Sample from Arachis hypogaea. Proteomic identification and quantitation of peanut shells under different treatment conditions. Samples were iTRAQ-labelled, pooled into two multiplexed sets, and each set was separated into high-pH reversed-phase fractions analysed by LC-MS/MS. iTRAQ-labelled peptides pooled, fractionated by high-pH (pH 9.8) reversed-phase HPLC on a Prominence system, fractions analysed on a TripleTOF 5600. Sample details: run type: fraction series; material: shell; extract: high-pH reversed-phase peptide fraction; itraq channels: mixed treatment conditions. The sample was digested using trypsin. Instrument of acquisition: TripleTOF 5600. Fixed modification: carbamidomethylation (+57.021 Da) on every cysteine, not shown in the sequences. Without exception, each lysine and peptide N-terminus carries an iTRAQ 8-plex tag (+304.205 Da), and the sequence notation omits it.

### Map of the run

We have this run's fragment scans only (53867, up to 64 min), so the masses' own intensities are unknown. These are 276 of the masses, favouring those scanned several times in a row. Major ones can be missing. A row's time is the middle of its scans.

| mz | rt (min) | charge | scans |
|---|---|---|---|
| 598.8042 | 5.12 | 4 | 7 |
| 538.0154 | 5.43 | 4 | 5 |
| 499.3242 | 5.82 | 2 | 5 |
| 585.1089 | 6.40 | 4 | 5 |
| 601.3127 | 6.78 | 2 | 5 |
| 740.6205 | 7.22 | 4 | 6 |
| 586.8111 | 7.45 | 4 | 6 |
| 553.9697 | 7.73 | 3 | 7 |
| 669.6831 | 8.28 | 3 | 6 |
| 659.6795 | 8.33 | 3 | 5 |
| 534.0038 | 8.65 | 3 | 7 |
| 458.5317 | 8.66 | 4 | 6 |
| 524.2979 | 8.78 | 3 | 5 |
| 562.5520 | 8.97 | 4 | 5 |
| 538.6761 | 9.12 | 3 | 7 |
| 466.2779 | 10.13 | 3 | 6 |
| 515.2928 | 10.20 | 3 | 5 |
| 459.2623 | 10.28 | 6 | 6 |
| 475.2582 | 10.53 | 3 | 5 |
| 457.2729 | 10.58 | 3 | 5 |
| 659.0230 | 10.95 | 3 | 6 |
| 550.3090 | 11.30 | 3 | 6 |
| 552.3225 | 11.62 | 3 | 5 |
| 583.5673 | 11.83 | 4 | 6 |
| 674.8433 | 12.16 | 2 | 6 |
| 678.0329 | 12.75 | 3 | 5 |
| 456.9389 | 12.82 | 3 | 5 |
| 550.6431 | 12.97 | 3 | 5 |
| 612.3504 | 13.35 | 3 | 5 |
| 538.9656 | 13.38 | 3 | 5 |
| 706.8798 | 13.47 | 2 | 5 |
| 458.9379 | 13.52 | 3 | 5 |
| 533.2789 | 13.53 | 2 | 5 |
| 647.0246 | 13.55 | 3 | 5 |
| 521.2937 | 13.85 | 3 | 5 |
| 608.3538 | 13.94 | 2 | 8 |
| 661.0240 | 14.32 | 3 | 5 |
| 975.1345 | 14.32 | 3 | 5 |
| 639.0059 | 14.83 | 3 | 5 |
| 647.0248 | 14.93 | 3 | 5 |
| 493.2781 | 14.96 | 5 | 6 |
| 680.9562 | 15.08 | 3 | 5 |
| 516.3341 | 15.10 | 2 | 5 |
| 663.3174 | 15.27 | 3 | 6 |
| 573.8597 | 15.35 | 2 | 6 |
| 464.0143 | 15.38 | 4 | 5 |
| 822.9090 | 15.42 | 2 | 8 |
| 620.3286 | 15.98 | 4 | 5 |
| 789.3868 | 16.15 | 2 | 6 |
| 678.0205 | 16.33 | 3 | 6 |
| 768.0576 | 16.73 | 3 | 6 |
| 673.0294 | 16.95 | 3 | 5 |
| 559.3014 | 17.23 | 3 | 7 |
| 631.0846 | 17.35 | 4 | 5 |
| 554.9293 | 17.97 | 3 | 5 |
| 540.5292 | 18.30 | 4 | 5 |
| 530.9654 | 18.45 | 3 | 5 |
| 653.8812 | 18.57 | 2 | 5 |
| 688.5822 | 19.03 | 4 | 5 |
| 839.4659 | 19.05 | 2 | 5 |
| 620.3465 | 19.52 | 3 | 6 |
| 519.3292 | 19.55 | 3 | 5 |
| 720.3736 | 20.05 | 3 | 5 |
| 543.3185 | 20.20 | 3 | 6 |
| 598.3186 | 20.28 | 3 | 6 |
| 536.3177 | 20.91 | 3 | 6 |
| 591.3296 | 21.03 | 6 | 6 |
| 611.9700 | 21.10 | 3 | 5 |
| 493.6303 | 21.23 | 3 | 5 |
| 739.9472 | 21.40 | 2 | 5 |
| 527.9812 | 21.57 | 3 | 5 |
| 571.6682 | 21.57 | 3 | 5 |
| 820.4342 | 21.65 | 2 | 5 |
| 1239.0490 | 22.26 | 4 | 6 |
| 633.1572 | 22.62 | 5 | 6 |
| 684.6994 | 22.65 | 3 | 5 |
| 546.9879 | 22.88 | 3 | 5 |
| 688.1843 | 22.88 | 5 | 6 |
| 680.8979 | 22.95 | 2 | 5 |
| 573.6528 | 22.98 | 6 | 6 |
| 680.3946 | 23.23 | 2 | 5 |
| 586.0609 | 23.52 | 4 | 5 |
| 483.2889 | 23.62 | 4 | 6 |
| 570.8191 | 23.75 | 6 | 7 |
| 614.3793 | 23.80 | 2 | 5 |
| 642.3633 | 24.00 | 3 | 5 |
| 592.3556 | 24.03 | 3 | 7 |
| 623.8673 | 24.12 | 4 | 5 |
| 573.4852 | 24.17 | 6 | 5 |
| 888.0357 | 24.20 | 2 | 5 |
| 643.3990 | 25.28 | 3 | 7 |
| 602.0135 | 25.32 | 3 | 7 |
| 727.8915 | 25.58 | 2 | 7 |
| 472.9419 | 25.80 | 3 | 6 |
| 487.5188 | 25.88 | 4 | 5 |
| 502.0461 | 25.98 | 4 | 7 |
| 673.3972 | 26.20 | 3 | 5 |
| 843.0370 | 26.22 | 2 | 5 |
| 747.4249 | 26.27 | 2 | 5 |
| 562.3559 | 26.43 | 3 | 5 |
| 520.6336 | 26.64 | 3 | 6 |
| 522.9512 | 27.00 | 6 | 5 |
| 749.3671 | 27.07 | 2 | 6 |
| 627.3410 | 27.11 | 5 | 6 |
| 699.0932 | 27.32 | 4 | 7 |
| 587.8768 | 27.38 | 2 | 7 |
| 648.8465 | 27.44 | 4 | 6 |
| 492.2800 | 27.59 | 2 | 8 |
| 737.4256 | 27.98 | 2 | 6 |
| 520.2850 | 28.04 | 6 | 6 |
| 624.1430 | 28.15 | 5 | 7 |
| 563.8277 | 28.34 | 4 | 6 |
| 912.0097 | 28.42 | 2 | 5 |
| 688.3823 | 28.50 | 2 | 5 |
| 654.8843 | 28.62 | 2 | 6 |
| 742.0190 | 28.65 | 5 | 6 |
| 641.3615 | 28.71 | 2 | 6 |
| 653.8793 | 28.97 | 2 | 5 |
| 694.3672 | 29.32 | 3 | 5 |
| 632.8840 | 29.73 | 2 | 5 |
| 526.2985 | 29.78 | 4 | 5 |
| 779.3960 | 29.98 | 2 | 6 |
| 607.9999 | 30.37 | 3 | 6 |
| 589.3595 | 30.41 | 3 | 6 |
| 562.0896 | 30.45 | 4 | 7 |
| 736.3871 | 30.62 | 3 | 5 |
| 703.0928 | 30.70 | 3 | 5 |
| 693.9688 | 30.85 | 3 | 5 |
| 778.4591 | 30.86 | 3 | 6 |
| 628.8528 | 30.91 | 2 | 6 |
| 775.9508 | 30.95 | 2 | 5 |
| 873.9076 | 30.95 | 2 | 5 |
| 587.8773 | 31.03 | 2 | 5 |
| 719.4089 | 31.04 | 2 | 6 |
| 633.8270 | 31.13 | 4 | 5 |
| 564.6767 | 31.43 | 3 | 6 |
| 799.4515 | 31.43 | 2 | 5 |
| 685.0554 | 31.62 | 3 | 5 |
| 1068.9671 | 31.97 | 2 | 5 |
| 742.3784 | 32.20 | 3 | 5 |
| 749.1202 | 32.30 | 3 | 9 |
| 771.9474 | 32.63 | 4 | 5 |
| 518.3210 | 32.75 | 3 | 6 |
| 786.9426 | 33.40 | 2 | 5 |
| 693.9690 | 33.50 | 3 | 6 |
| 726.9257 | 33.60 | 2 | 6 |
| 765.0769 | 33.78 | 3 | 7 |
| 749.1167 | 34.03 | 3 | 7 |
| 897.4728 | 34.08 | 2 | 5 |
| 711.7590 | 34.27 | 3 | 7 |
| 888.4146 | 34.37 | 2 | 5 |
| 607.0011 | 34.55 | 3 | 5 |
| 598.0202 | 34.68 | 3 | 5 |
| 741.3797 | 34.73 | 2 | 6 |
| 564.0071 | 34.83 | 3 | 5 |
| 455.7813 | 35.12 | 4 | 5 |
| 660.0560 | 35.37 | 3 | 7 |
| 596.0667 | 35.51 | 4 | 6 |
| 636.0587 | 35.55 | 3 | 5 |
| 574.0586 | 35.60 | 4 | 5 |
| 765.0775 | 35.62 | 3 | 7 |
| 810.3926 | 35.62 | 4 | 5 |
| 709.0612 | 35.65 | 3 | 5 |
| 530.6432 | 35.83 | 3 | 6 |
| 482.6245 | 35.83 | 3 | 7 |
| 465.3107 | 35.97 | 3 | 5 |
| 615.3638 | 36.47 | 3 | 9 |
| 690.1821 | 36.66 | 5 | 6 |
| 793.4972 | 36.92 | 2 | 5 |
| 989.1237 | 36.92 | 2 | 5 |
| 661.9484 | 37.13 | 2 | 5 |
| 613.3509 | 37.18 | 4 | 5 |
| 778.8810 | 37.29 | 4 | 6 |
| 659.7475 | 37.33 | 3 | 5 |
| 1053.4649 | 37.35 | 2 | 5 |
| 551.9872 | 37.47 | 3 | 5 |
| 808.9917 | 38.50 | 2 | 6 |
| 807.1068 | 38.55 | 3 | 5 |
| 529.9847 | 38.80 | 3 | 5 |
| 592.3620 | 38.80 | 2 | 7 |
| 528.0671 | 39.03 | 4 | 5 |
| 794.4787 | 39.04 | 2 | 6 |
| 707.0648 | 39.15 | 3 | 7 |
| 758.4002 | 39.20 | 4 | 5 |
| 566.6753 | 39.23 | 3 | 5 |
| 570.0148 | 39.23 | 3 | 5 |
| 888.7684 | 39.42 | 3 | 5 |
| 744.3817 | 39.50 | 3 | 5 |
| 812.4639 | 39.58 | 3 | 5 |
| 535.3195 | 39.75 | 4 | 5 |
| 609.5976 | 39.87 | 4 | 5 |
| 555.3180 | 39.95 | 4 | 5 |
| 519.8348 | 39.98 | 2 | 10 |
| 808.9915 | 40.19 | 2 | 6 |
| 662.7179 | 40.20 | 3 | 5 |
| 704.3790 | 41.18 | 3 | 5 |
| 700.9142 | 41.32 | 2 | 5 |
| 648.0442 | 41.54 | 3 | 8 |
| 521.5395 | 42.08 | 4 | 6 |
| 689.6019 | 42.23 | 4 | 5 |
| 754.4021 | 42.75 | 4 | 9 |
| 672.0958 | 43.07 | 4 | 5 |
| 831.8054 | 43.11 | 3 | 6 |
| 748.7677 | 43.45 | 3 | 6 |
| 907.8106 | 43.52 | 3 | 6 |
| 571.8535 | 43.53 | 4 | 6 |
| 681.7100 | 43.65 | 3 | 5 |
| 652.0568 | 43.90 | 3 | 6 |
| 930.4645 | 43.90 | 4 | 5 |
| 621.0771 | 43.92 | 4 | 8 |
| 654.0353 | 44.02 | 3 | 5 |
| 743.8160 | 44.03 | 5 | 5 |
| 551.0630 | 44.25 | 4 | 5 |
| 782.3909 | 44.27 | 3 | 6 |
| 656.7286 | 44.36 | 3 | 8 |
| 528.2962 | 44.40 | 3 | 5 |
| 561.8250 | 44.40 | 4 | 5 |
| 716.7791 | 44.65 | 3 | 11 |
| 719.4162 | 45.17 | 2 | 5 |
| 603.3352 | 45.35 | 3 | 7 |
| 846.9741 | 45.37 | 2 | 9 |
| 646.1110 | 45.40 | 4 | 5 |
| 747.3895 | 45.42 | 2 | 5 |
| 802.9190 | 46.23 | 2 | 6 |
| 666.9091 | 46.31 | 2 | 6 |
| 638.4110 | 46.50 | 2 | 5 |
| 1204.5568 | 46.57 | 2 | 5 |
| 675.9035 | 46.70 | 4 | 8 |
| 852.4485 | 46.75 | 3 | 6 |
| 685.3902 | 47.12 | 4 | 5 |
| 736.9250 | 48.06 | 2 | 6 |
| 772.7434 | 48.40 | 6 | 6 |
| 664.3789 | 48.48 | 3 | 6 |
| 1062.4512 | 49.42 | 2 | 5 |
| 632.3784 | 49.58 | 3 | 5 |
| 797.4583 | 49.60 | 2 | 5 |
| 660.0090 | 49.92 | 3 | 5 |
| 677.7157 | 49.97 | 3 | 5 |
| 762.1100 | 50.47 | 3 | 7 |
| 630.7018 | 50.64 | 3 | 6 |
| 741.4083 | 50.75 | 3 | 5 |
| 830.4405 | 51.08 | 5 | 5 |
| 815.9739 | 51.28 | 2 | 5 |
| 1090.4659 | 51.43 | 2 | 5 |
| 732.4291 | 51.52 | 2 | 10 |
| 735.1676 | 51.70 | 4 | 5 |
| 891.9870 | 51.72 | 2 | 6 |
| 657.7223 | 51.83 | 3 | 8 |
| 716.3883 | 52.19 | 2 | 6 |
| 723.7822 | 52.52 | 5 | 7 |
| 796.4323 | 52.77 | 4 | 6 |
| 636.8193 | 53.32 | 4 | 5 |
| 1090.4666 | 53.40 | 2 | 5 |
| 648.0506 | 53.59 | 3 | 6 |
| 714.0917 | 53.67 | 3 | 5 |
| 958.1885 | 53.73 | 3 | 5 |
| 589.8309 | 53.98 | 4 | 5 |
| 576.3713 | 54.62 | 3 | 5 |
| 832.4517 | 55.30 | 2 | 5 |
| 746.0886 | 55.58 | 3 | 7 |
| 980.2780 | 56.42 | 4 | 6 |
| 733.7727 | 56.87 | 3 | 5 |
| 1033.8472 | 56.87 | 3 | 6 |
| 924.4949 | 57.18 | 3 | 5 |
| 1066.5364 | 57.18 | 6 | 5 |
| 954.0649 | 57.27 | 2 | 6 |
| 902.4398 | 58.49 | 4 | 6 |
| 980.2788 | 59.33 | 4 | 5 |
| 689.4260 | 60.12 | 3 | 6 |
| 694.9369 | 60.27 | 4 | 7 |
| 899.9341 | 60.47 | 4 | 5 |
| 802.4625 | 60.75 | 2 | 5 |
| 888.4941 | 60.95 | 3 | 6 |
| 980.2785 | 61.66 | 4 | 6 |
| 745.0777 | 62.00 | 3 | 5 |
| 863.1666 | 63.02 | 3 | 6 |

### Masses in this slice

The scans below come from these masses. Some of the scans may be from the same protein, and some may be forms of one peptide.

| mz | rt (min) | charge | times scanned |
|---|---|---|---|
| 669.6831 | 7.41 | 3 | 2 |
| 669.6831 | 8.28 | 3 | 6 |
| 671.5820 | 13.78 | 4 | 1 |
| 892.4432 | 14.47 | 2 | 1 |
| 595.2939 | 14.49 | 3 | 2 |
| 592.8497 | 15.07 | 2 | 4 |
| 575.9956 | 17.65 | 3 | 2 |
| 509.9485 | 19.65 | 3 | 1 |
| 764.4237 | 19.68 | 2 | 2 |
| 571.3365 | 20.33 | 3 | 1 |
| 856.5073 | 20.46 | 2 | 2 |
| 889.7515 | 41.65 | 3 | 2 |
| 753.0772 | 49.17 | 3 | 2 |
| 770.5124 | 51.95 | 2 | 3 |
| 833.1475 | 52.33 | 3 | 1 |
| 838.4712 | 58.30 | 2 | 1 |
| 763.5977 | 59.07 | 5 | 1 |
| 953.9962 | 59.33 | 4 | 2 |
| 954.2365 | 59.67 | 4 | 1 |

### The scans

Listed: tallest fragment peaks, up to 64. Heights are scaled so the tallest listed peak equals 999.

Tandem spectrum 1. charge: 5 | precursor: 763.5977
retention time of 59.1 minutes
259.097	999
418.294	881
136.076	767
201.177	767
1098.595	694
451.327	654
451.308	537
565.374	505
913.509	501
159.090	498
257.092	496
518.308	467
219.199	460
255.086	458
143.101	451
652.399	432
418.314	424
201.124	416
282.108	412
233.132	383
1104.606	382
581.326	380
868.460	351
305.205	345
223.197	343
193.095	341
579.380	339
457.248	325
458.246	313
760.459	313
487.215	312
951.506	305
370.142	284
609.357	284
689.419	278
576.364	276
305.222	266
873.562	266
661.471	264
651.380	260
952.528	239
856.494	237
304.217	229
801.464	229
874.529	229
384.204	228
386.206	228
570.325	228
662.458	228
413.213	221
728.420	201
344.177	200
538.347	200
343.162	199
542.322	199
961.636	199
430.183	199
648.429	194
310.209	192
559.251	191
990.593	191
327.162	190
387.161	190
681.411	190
Match: IFSPSDFPPVYLNTTIEEDMDAIGGGYQK as its M+1 isotope, probability 75%; alternatively IFSPSDFPPVYLN[+0.9840]TTIEEDMDAIGGGYQK, probability 10%
The extra dalton could be deamidation or an isotope peak.
From: Uncharacterized protein (Ahy_A01g000220, A0A445EJJ5)
What each peak is (first sequence):
* 451.327 = y1
* 579.380 = y2
* 856.494 = y5
* 913.509 = y6
* 457.248 = y6(2+)
* 418.294 = b1
* 565.374 = b2
* 652.399 = b3
* 951.506 = b6
* 1098.595 = b7
* 136.076 = Y immonium

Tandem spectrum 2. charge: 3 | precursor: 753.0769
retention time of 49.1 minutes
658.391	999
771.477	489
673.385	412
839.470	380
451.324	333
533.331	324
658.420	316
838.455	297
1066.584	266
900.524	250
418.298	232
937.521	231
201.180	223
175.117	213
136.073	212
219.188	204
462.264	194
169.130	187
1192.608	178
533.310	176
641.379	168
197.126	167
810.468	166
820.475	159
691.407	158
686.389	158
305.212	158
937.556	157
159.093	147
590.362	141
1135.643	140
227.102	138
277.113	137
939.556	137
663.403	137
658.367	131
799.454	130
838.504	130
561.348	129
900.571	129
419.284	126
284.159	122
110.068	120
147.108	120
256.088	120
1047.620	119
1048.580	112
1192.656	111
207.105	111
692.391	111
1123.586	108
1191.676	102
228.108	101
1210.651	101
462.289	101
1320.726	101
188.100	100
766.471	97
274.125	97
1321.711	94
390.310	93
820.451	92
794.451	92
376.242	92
Match: LN[+0.9840]GTFVEGSFELPVSSIR, probability 98%
From: NAD(P)-binding domain-containing protein (Ahy_B03g061681, A0A444ZRI4)
What each peak is:
* 175.117 = y1
* 462.264 = y4
* 658.391 = y6
* 771.477 = y7
* 900.524 = y8
* 418.298 = b1
* 533.331 = b2
* 838.455 = b5
* 937.521 = b6
* 1066.584 = b7
* 1123.586 = b8
* 673.385 = b4-H2O
* 820.451 = b5-H2O
* 1048.580 = b7-H2O
* 1192.608 = b9-H2O
* 810.468 = a5
* 284.159 = int PVS
* 305.212 = intact tag

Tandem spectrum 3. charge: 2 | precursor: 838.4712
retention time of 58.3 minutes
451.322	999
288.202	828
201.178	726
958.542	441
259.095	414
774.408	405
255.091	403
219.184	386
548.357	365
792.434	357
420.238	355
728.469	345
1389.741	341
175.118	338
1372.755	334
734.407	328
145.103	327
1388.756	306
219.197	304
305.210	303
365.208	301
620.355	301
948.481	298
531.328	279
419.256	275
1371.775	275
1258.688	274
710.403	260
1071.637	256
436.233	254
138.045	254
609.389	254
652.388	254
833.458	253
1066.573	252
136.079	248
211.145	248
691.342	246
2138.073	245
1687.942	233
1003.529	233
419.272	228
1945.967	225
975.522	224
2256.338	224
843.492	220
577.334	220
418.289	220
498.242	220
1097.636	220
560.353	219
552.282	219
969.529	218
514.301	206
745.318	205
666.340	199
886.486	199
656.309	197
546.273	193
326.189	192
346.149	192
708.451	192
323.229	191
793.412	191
Match: NWLN[+0.9840]DIIVDLR, probability 80%; alternatively N[+0.9840]WLNDIIVDLR, probability 15%
Positional isomers that this scan does not fully resolve.
From: Delta-1-pyrroline-5-carboxylate synthase (Ahy_A03g011406, A0A445DQM8)
What each peak is (first sequence):
* 175.118 = y1
* 288.202 = y2
* 728.469 = y6
* 843.492 = y7
* 419.256 = b1
* 833.458 = b4
* 948.481 = b5
* 1388.756 = b9
* 577.334 = a2

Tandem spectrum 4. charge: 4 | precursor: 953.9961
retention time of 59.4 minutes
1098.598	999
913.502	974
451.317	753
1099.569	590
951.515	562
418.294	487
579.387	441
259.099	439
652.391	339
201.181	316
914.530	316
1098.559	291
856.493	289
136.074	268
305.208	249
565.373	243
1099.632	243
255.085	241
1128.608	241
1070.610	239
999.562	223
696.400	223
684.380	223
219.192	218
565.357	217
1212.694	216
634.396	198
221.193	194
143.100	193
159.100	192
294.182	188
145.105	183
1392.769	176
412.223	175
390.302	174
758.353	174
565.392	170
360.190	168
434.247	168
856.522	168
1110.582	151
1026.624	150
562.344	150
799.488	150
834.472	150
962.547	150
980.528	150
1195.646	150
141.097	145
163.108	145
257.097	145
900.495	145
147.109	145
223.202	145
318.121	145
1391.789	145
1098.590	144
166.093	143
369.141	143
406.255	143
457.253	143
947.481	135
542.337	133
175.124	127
Match: IFSPSDFPPVYLNTTIEEDMDAIGGGYQK, probability 90%
From: Uncharacterized protein (Ahy_A01g000220, A0A445EJJ5)
What each peak is:
* 451.317 = y1
* 579.387 = y2
* 856.493 = y5
* 913.502 = y6
* 457.253 = y6(2+)
* 418.294 = b1
* 565.357 = b2
* 652.391 = b3
* 951.515 = b6
* 1098.590 = b7
* 1195.646 = b8
* 562.344 = y2-NH3
* 634.396 = b3-H2O
* 390.302 = a1
* 294.182 = int PPV
* 360.190 = int PVY
* 136.074 = Y immonium

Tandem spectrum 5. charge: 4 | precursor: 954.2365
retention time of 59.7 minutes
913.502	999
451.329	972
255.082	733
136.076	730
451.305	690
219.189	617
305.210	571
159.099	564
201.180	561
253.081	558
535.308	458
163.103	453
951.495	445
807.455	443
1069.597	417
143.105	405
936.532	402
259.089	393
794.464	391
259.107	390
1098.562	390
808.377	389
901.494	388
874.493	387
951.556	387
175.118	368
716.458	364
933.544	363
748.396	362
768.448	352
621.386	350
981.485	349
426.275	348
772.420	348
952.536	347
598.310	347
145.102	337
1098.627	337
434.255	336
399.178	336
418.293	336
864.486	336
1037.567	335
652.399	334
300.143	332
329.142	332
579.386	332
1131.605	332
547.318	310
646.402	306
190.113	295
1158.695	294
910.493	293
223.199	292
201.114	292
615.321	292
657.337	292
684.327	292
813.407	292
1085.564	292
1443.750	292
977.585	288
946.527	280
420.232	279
Match: IFSPSDFPPVYLN[+0.9840]TTIEEDMDAIGGGYQK, probability 30%; alternatively IFSPSDFPPVYLNTTIEEDMDAIGGGYQK as its M+1 isotope, probability 30%
From: Uncharacterized protein (Ahy_A01g000220, A0A445EJJ5), if the peptide is right
What each peak is (first sequence):
* 579.386 = y2
* 913.502 = y6
* 418.293 = b1
* 652.399 = b3
* 951.495 = b6
* 1098.562 = b7
* 420.232 = y5-NH3(2+)
* 598.310 = y9-NH3(2+)
* 136.076 = Y immonium
* 305.210 = intact tag

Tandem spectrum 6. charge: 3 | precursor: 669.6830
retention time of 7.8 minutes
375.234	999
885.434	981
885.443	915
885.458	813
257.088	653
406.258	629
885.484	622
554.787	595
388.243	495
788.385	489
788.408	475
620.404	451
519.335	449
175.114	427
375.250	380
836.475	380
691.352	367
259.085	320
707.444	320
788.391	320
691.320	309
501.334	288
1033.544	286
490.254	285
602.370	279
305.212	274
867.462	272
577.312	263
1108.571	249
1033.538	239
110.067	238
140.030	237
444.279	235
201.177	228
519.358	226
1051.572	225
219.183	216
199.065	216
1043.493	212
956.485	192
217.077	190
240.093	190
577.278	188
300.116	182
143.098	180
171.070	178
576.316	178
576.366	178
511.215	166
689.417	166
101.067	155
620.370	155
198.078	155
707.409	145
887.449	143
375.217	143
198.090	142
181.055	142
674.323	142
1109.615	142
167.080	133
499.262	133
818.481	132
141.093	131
Match: TITSEQSAPPNSN[+0.9840]SIR, probability 70%; alternatively TITSEQSAPPN[+0.9840]SNSIR, probability 25%
Positional isomers that this scan does not fully resolve.
From: Peroxidase (Ahy_A04g020871, A0A445DIR8)
What each peak is (first sequence):
* 375.234 = y3
* 490.254 = y4
* 788.391 = y7
* 885.443 = y8
* 956.485 = y9
* 1043.493 = y10
* 406.258 = b1
* 519.335 = b2
* 620.404 = b3
* 836.475 = b5
* 1051.572 = b7
* 674.323 = y6-NH3
* 577.278 = y11-H2O(2+)
* 501.334 = b2-H2O
* 602.370 = b3-H2O
* 689.417 = b4-H2O
* 1033.544 = b7-H2O
* 511.215 = int PPNSN[+0.9840]
* 305.212 = intact tag

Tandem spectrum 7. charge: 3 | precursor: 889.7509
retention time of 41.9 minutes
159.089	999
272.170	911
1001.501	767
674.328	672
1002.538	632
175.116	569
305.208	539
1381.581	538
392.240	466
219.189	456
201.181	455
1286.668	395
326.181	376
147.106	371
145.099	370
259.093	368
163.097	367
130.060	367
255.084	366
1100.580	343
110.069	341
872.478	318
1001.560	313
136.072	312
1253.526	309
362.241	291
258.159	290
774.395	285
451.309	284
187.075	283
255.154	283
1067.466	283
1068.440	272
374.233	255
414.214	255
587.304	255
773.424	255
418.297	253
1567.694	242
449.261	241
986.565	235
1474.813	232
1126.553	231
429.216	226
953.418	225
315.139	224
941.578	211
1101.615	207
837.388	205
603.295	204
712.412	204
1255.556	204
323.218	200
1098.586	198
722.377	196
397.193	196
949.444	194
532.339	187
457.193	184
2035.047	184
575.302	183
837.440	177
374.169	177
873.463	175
Match: SGGSEDDN[+0.9840]GEQWVEVVSWEPR, probability 75%; alternatively SGGSEDDNGEQWVEVVSWEPR as its M+1 isotope, probability 10%
The extra dalton could be deamidation or an isotope peak.
From: procollagen-proline 4-dioxygenase (Ahy_Scaffold1g107160, A0A444WUM2)
What each peak is (first sequence):
* 175.116 = y1
* 272.170 = y2
* 587.304 = y4
* 674.328 = y5
* 872.478 = y7
* 1001.501 = y8
* 1100.580 = y9
* 1286.668 = y10
* 392.240 = b1
* 449.261 = b2
* 837.388 = b6
* 1253.526 = b10
* 1381.581 = b11
* 575.302 = b4-H2O
* 414.214 = int QWV
* 159.089 = W immonium

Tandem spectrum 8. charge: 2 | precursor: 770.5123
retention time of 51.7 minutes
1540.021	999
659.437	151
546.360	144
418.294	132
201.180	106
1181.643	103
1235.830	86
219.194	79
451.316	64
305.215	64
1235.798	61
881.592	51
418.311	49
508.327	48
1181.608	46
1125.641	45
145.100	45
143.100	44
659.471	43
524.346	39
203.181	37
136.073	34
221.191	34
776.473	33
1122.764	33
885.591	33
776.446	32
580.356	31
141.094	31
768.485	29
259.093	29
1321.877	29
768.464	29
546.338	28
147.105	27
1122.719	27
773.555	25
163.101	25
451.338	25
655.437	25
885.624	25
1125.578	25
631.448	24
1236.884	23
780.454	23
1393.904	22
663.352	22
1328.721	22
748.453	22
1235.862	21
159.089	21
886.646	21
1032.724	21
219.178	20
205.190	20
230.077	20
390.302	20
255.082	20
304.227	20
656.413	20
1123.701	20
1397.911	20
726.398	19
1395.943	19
Match: LQLILFGK, probability 60%; alternatively LQLLLFGK, probability 40%
Mass alone cannot separate the I and L versions.
From: ADP/ATP translocase (Ahy_B08g093459, A0A444Y6B9)
What each peak is (first sequence):
* 451.316 = y1
* 768.485 = y4
* 881.592 = y5
* 1122.719 = y7
* 418.294 = b1
* 546.360 = b2
* 659.437 = b3
* 885.624 = b5
* 390.302 = a1
* 631.448 = a3

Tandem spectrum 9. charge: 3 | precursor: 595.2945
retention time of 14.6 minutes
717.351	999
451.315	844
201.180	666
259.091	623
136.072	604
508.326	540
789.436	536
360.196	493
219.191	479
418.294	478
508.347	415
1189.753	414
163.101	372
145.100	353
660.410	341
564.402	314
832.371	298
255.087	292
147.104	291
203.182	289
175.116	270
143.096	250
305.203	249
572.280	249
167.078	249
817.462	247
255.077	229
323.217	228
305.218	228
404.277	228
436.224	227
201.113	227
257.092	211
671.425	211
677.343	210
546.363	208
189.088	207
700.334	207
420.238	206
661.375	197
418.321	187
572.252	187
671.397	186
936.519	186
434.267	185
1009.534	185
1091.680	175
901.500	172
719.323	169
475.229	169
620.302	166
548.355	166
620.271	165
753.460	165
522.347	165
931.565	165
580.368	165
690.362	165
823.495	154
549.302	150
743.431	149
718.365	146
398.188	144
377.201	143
Match: LQNEYDPNEMAR, probability 90%
From: non-specific serine/threonine protein kinase (Ahy_A05g023165, A0A445D2P2)
What each peak is:
* 175.116 = y1
* 377.201 = y3
* 620.271 = y5
* 832.371 = y7
* 418.294 = b1
* 546.363 = b2
* 660.410 = b3
* 789.436 = b4

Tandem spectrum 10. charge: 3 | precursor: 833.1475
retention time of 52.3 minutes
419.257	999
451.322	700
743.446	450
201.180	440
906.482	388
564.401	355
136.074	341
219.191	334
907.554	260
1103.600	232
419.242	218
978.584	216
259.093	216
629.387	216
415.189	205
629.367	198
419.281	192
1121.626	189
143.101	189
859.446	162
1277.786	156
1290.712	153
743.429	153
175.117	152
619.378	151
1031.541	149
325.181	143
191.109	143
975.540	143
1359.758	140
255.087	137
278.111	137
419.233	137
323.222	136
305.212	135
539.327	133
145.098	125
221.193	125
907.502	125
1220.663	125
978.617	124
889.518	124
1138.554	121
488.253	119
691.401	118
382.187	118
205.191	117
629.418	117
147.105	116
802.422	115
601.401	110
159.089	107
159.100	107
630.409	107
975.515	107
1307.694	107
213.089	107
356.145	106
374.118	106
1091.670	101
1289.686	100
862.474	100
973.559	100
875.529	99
Match: NPLNYSQVSVLADDILK, probability 99%
From: ATP synthase subunit gamma (Ahy_A10g047851, A0A445B3M2)
What each peak is:
* 451.322 = y1
* 564.401 = y2
* 907.554 = y5
* 978.584 = y6
* 1091.670 = y7
* 1277.786 = y9
* 419.257 = b1
* 629.387 = b3
* 743.429 = b4
* 906.482 = b5
* 1220.663 = b8
* 1307.694 = b9
* 889.518 = y5-H2O
* 975.515 = b6-H2O
* 1103.600 = b7-H2O
* 1289.686 = b9-H2O
* 601.401 = a3
* 488.253 = int PLNY
* 136.074 = Y immonium
* 305.212 = intact tag

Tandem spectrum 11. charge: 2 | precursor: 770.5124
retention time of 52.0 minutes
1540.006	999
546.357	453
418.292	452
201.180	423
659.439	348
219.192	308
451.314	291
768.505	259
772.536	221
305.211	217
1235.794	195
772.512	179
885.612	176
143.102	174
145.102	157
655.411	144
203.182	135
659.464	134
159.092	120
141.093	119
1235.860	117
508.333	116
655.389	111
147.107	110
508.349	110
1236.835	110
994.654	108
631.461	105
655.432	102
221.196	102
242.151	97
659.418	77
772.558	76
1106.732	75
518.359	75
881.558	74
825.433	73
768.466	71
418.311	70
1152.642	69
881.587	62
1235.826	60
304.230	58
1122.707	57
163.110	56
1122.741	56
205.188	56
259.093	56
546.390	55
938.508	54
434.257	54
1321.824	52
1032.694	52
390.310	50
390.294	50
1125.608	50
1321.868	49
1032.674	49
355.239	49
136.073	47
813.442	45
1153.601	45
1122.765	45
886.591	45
Match: LQLILFGK, probability 60%; alternatively LQLLLFGK, probability 40%
Mass alone cannot separate the I and L versions.
From: ADP/ATP translocase (Ahy_B08g093459, A0A444Y6B9)
What each peak is (first sequence):
* 451.314 = y1
* 508.333 = y2
* 655.411 = y3
* 768.505 = y4
* 881.587 = y5
* 994.654 = y6
* 1122.707 = y7
* 418.292 = b1
* 546.357 = b2
* 659.439 = b3
* 772.512 = b4
* 885.612 = b5
* 1032.674 = b6
* 518.359 = a2
* 1540.006 = parent
* 305.211 = intact tag

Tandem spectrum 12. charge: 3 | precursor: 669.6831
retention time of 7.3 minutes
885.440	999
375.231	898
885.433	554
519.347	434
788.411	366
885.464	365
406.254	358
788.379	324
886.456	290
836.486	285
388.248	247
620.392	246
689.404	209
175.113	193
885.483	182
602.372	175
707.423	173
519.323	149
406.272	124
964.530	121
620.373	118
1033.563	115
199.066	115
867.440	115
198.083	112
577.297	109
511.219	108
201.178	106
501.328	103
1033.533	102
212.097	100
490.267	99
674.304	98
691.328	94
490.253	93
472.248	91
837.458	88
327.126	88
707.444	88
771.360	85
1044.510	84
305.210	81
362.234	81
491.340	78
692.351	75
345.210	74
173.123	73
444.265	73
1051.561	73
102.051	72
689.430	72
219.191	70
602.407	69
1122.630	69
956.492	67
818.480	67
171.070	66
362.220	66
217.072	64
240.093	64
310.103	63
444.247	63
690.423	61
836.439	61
Match: TITSEQSAPPNSN[+0.9840]SIR, probability 98%
From: Peroxidase (Ahy_A04g020871, A0A445DIR8)
What each peak is:
* 375.231 = y3
* 490.267 = y4
* 577.297 = y5
* 691.328 = y6
* 788.379 = y7
* 885.440 = y8
* 956.492 = y9
* 406.254 = b1
* 519.347 = b2
* 620.392 = b3
* 707.423 = b4
* 964.530 = b6
* 1051.561 = b7
* 472.248 = y4-H2O
* 674.304 = y6-NH3
* 771.360 = y7-NH3
* 867.440 = y8-H2O
* 501.328 = b2-H2O
* 602.372 = b3-H2O
* 689.404 = b4-H2O
* 1033.533 = b7-H2O
* 491.340 = a2

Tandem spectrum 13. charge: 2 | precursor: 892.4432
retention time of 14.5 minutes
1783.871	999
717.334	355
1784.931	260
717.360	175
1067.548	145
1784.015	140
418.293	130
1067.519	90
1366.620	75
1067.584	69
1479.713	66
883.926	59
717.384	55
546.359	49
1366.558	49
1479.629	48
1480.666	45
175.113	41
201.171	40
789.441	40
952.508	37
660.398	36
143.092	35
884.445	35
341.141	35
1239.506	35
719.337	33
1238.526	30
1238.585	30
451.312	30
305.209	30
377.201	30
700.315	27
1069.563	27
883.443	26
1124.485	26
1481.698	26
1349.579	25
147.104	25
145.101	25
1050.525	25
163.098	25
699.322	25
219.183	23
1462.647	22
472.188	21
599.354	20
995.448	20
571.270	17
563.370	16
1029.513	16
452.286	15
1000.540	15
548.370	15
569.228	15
The same neutral mass as scan 9, at another charge and at about the same time. The peaks in common include that scan's b1, b2, b3, b4 and y3.
Match: LQNEYDPNEMAR, probability 99%
From: non-specific serine/threonine protein kinase (Ahy_A05g023165, A0A445D2P2)
What each peak is:
* 377.201 = y3
* 717.334 = y6
* 1124.485 = y9
* 1238.526 = y10
* 1366.558 = y11
* 418.293 = b1
* 546.359 = b2
* 660.398 = b3
* 789.441 = b4
* 952.508 = b5
* 1067.519 = b6
* 699.322 = y6-H2O
* 700.315 = y6-NH3
* 1050.525 = b6-NH3
* 883.443 = parent-H2O(2+)
* 883.926 = parent-NH3(2+)
* 472.188 = int PNEM

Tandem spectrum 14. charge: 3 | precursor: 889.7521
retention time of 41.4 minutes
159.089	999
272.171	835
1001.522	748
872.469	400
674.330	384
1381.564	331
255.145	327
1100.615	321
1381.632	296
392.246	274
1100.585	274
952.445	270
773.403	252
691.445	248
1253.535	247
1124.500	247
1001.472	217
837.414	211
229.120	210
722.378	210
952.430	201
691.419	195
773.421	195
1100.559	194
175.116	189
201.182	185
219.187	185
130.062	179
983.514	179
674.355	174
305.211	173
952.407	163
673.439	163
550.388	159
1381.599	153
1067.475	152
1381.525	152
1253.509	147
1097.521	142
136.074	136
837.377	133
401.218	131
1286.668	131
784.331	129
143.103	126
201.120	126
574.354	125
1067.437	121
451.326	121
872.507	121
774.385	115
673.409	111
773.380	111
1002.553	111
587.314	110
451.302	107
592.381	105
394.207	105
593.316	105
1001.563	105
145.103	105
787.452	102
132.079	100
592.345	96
Match: SGGSEDDN[+0.9840]GEQWVEVVSWEPR, probability 98%
From: procollagen-proline 4-dioxygenase (Ahy_Scaffold1g107160, A0A444WUM2)
What each peak is:
* 175.116 = y1
* 272.171 = y2
* 401.218 = y3
* 674.330 = y5
* 773.403 = y6
* 872.469 = y7
* 1001.522 = y8
* 1100.585 = y9
* 1286.668 = y10
* 392.246 = b1
* 593.316 = b4
* 837.377 = b6
* 952.407 = b7
* 1067.437 = b8
* 1253.509 = b10
* 1381.564 = b11
* 255.145 = y2-NH3
* 983.514 = y8-H2O
* 229.120 = int VE
* 159.089 = W immonium
* 305.211 = intact tag

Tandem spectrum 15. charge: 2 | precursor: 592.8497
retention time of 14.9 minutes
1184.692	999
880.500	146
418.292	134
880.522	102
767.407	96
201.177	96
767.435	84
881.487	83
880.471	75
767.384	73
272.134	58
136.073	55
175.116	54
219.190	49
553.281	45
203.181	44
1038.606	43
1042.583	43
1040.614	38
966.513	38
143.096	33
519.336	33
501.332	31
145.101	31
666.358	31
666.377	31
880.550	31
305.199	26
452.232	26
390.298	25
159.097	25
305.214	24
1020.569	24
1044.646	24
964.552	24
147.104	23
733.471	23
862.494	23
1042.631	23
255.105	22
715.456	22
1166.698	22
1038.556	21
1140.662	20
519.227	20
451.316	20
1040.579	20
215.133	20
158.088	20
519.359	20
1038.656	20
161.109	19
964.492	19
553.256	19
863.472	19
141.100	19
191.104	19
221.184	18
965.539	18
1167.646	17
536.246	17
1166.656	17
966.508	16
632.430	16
Match: LTLTYNR, probability 99%
From: ATP synthase subunit gamma (Ahy_A10g047851, A0A445B3M2)
What each peak is:
* 175.116 = y1
* 452.232 = y3
* 553.281 = y4
* 666.358 = y5
* 767.407 = y6
* 418.292 = b1
* 519.336 = b2
* 632.430 = b3
* 733.471 = b4
* 272.134 = y2-NH3
* 536.246 = y4-NH3
* 501.332 = b2-H2O
* 715.456 = b4-H2O
* 390.298 = a1
* 1184.692 = parent
* 136.073 = Y immonium
* 305.214 = intact tag

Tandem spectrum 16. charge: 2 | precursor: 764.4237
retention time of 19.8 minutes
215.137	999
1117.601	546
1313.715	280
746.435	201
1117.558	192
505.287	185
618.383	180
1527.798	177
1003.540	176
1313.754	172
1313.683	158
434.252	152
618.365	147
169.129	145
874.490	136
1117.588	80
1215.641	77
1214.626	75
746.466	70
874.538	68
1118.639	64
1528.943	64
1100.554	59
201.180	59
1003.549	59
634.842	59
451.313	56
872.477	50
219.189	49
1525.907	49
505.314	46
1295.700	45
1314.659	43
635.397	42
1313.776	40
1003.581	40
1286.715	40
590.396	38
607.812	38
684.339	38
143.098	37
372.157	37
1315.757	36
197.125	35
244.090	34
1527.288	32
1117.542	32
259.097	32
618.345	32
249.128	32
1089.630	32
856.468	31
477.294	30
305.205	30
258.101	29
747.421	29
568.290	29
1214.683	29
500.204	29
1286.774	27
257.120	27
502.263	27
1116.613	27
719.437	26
Match: EALQQENPVPV, probability 99%
From: NAD(P)-binding domain-containing protein (Ahy_B03g061681, A0A444ZRI4)
What each peak is:
* 215.137 = y2
* 434.252 = b1
* 505.287 = b2
* 618.383 = b3
* 746.435 = b4
* 874.490 = b5
* 1003.540 = b6
* 1117.588 = b7
* 1214.626 = b8
* 1313.715 = b9
* 856.468 = b5-H2O
* 1100.554 = b7-NH3
* 1295.700 = b9-H2O
* 477.294 = a2
* 244.090 = int EN

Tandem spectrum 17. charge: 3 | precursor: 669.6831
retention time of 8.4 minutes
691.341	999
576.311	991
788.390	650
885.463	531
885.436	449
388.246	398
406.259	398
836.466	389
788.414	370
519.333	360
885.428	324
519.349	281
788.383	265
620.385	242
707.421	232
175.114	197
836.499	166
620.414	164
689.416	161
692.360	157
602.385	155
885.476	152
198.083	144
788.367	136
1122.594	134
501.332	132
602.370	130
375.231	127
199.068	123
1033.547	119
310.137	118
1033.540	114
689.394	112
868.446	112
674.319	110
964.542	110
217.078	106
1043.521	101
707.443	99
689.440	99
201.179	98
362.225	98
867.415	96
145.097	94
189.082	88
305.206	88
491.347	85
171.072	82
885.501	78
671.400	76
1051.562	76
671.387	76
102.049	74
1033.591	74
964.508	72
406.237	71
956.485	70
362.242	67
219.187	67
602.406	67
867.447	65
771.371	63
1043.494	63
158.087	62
Same precursor as scan 12. A modification may sit on another residue here, which would move the fragments between the two sites. The peaks in common include that scan's b4, b6, b7, y3, y6, y7, y8 and y9.
Match: TITSEQSAPPN[+0.9840]SNSIR, probability 90%; alternatively TITSEQSAPPNSN[+0.9840]SIR, probability 10%
Positional isomers that this scan does not fully resolve.
From: Peroxidase (Ahy_A04g020871, A0A445DIR8)
What each peak is (first sequence):
* 375.231 = y3
* 576.311 = y5
* 691.341 = y6
* 788.390 = y7
* 885.436 = y8
* 956.485 = y9
* 1043.521 = y10
* 406.259 = b1
* 519.349 = b2
* 620.385 = b3
* 707.421 = b4
* 836.466 = b5
* 964.542 = b6
* 1051.562 = b7
* 1122.594 = b8
* 674.319 = y6-NH3
* 771.371 = y7-NH3
* 867.447 = y8-H2O
* 501.332 = b2-H2O
* 602.385 = b3-H2O
* 689.416 = b4-H2O
* 1033.547 = b7-H2O
* 491.347 = a2
* 310.137 = int PPN[+0.9840]

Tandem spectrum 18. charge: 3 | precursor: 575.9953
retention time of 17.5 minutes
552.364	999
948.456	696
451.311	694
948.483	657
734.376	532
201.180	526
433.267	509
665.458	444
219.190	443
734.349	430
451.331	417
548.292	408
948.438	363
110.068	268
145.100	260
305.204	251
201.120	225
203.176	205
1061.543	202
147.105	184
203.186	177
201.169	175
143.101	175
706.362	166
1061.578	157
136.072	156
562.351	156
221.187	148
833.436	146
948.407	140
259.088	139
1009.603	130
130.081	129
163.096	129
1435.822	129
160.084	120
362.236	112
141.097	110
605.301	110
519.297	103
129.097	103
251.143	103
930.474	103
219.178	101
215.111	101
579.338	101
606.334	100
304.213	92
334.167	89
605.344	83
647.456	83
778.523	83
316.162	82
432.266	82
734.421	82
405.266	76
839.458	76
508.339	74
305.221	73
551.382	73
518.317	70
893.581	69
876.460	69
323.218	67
Match: QDGEVDILTK, probability 99%
From: Signal peptidase complex catalytic subunit SEC11 (Ahy_B09g094716, A0A444XC16)
What each peak is:
* 451.311 = y1
* 552.364 = y2
* 665.458 = y3
* 778.523 = y4
* 433.267 = b1
* 548.292 = b2
* 734.349 = b4
* 833.436 = b5
* 948.456 = b6
* 1061.543 = b7
* 405.266 = a1
* 706.362 = a4

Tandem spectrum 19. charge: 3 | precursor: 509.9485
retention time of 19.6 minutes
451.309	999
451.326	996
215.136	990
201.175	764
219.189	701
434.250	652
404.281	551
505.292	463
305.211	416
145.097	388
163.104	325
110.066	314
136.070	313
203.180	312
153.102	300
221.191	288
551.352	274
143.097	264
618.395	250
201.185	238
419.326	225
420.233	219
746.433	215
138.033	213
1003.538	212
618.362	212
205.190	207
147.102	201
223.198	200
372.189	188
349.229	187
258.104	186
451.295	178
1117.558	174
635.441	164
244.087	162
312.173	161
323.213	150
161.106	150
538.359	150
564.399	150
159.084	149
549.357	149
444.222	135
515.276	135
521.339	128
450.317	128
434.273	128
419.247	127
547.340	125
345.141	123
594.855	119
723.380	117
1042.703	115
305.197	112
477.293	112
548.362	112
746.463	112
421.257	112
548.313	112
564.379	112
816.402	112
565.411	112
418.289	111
The same neutral mass as scan 16, at another charge and at about the same time. The peaks in common include that scan's b1, b2, b4, b6 and y2.
Match: EALQQENPVPV, probability 99%
From: NAD(P)-binding domain-containing protein (Ahy_B03g061681, A0A444ZRI4)
What each peak is:
* 215.136 = y2
* 434.250 = b1
* 505.292 = b2
* 618.362 = b3
* 746.433 = b4
* 1003.538 = b6
* 1117.558 = b7
* 477.293 = a2
* 305.211 = intact tag

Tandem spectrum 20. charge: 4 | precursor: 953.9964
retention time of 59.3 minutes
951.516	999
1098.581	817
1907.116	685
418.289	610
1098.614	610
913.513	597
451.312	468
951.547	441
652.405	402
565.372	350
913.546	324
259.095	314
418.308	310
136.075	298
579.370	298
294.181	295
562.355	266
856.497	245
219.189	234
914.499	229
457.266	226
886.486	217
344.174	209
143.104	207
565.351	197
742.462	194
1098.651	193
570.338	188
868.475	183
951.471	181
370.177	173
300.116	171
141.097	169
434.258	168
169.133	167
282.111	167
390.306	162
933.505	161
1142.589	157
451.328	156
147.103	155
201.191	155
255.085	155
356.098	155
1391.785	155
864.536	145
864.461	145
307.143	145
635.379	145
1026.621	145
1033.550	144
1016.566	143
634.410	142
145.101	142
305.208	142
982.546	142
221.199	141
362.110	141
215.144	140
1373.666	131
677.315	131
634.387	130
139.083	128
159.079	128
Same precursor as scan 4 and at about the same time. Recurring here: that scan's b1, b2, b3, b6, b7, y1, y5 and y6.
Match: IFSPSDFPPVYLNTTIEEDMDAIGGGYQK, probability 90%
From: Uncharacterized protein (Ahy_A01g000220, A0A445EJJ5)
What each peak is:
* 451.312 = y1
* 579.370 = y2
* 856.497 = y5
* 913.513 = y6
* 457.266 = y6(2+)
* 418.289 = b1
* 565.372 = b2
* 652.405 = b3
* 951.516 = b6
* 1098.581 = b7
* 1391.785 = b10
* 562.355 = y2-NH3
* 634.387 = b3-H2O
* 933.505 = b6-H2O
* 390.306 = a1
* 294.181 = int PPV
* 136.075 = Y immonium

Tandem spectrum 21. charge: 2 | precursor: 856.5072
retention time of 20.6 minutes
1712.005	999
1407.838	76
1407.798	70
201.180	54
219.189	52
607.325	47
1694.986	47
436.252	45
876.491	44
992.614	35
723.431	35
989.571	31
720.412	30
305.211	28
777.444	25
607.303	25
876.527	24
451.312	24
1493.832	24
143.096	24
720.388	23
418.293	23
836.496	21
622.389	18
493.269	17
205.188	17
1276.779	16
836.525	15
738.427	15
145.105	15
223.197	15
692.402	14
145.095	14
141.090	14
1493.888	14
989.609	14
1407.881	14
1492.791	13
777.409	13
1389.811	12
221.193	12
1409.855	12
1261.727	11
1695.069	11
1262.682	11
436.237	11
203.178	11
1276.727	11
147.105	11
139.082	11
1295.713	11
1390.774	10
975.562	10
Match: MGNIGVITGNK, probability 99%
From: Peroxidase (Ahy_A04g020871, A0A445DIR8)
What each peak is:
* 451.312 = y1
* 622.389 = y3
* 723.431 = y4
* 836.525 = y5
* 992.614 = y7
* 1276.727 = y10
* 436.252 = b1
* 493.269 = b2
* 607.325 = b3
* 720.412 = b4
* 777.409 = b5
* 876.491 = b6
* 989.571 = b7
* 975.562 = y7-NH3
* 692.402 = a4
* 1712.005 = parent
* 305.211 = intact tag

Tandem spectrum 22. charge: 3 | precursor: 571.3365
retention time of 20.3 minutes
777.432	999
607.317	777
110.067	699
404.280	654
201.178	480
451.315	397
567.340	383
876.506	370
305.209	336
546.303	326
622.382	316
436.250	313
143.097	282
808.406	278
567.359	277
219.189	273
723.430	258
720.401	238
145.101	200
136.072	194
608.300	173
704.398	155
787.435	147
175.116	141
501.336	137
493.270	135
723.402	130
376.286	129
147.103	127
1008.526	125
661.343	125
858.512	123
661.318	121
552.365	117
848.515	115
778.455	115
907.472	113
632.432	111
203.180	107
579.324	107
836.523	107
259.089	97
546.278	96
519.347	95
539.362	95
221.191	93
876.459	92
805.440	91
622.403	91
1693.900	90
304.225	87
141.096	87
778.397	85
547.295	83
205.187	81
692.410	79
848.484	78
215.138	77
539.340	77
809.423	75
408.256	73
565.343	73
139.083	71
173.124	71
The same neutral mass as scan 21, at another charge and at about the same time. Recurring here: scan 21's b2, b3, b4, b6, y1, y3, y4 and y5.
Match: MGNIGVITGNK, probability 99%
From: Peroxidase (Ahy_A04g020871, A0A445DIR8)
What each peak is:
* 451.315 = y1
* 622.382 = y3
* 723.430 = y4
* 836.523 = y5
* 436.250 = b1
* 493.270 = b2
* 607.317 = b3
* 720.401 = b4
* 777.432 = b5
* 876.506 = b6
* 408.256 = a1
* 579.324 = a3
* 692.410 = a4
* 565.343 = parent-H2O(3+)

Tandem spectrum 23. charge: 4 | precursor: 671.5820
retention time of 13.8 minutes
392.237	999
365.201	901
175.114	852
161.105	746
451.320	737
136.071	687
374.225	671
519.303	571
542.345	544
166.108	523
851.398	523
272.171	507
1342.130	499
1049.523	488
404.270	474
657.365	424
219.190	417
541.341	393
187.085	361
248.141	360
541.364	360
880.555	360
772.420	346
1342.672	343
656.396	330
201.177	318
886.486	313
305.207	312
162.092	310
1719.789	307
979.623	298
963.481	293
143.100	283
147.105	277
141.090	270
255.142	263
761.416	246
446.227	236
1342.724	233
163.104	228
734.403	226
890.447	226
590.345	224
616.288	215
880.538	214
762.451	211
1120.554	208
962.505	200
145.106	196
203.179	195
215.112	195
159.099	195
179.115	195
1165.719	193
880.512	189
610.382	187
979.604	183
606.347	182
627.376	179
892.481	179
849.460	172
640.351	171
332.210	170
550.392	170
Match: VDSQNVEGYRPAPDFEEDRR, probability 90%
From: Mediator-associated protein (Ahy_A02g009993, A0A445EIP6)
What each peak is:
* 851.398 = y6
* 616.288 = y10(2+)
* 519.303 = b2
* 606.347 = b3
* 734.403 = b4
* 215.112 = y3-NH3(2+)
* 1719.789 = y14-NH3

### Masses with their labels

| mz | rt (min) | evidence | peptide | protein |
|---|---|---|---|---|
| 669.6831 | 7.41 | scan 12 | TITSEQSAPPNSN[+0.9840]SIR | Peroxidase (A0A445DIR8) |
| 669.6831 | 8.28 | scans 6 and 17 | TITSEQSAPPN[+0.9840]SNSIR (site uncertain) | Peroxidase (A0A445DIR8) |
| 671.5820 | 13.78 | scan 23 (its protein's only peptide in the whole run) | VDSQNVEGYRPAPDFEEDRR | Mediator-associated protein (A0A445EIP6) (rests on one peptide) |
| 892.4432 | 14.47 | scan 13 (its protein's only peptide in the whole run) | LQNEYDPNEMAR | non-specific serine/threonine protein kinase (A0A445D2P2) (rests on one peptide) |
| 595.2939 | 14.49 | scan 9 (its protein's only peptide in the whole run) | LQNEYDPNEMAR | non-specific serine/threonine protein kinase (A0A445D2P2) (rests on one peptide) |
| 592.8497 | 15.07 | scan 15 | LTLTYNR | ATP synthase subunit gamma (A0A445B3M2) |
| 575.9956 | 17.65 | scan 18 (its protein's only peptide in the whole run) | QDGEVDILTK | Signal peptidase complex catalytic subunit SEC11 (A0A444XC16) (rests on one peptide) |
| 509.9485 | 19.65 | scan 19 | EALQQENPVPV | NAD(P)-binding domain-containing protein (A0A444ZRI4) |
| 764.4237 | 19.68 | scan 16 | EALQQENPVPV | NAD(P)-binding domain-containing protein (A0A444ZRI4) |
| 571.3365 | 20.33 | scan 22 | MGNIGVITGNK | Peroxidase (A0A445DIR8) |
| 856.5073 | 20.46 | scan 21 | MGNIGVITGNK | Peroxidase (A0A445DIR8) |
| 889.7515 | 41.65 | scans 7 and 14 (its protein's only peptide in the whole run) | SGGSEDDN[+0.9840]GEQWVEVVSWEPR | procollagen-proline 4-dioxygenase (A0A444WUM2) (rests on one peptide) |
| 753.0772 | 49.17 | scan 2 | LN[+0.9840]GTFVEGSFELPVSSIR | NAD(P)-binding domain-containing protein (A0A444ZRI4) |
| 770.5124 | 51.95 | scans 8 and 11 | LQLILFGK (I or L uncertain) | ADP/ATP translocase (A0A444Y6B9) |
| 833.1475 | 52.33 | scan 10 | NPLNYSQVSVLADDILK | ATP synthase subunit gamma (A0A445B3M2) |
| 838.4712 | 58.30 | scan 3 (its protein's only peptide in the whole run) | NWLN[+0.9840]DIIVDLR (site uncertain) | Delta-1-pyrroline-5-carboxylate synthase (A0A445DQM8) (rests on one peptide) |
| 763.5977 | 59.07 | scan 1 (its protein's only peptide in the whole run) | IFSPSDFPPVYLNTTIEEDMDAIGGGYQK as its M+1 isotope (uncertain) | Uncharacterized protein (A0A445EJJ5) (rests on one peptide) |
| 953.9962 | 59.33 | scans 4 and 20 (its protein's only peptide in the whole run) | IFSPSDFPPVYLNTTIEEDMDAIGGGYQK | Uncharacterized protein (A0A445EJJ5) (rests on one peptide) |
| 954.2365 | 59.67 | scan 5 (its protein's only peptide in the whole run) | IFSPSDFPPVYLN[+0.9840]TTIEEDMDAIGGGYQK (only a guess) | Uncharacterized protein (A0A445EJJ5), if the peptide is right (rests on one peptide) |

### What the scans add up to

- Scans 2, 16 and 19: 2 peptides of NAD(P)-binding domain-containing protein (Ahy_B03g061681, A0A444ZRI4). These scans cover residues 19-36 and 191-201 of its 201 residues.
- Scans 6, 12, 17, 21 and 22: 2 peptides of Peroxidase (Ahy_A04g020871, A0A445DIR8). These scans cover residues 94-109 and 316-326 of its 358 residues.
- Scans 10 and 15: 2 peptides of ATP synthase subunit gamma (Ahy_A10g047851, A0A445B3M2). These scans cover residues 171-187 and 293-299 of its 321 residues.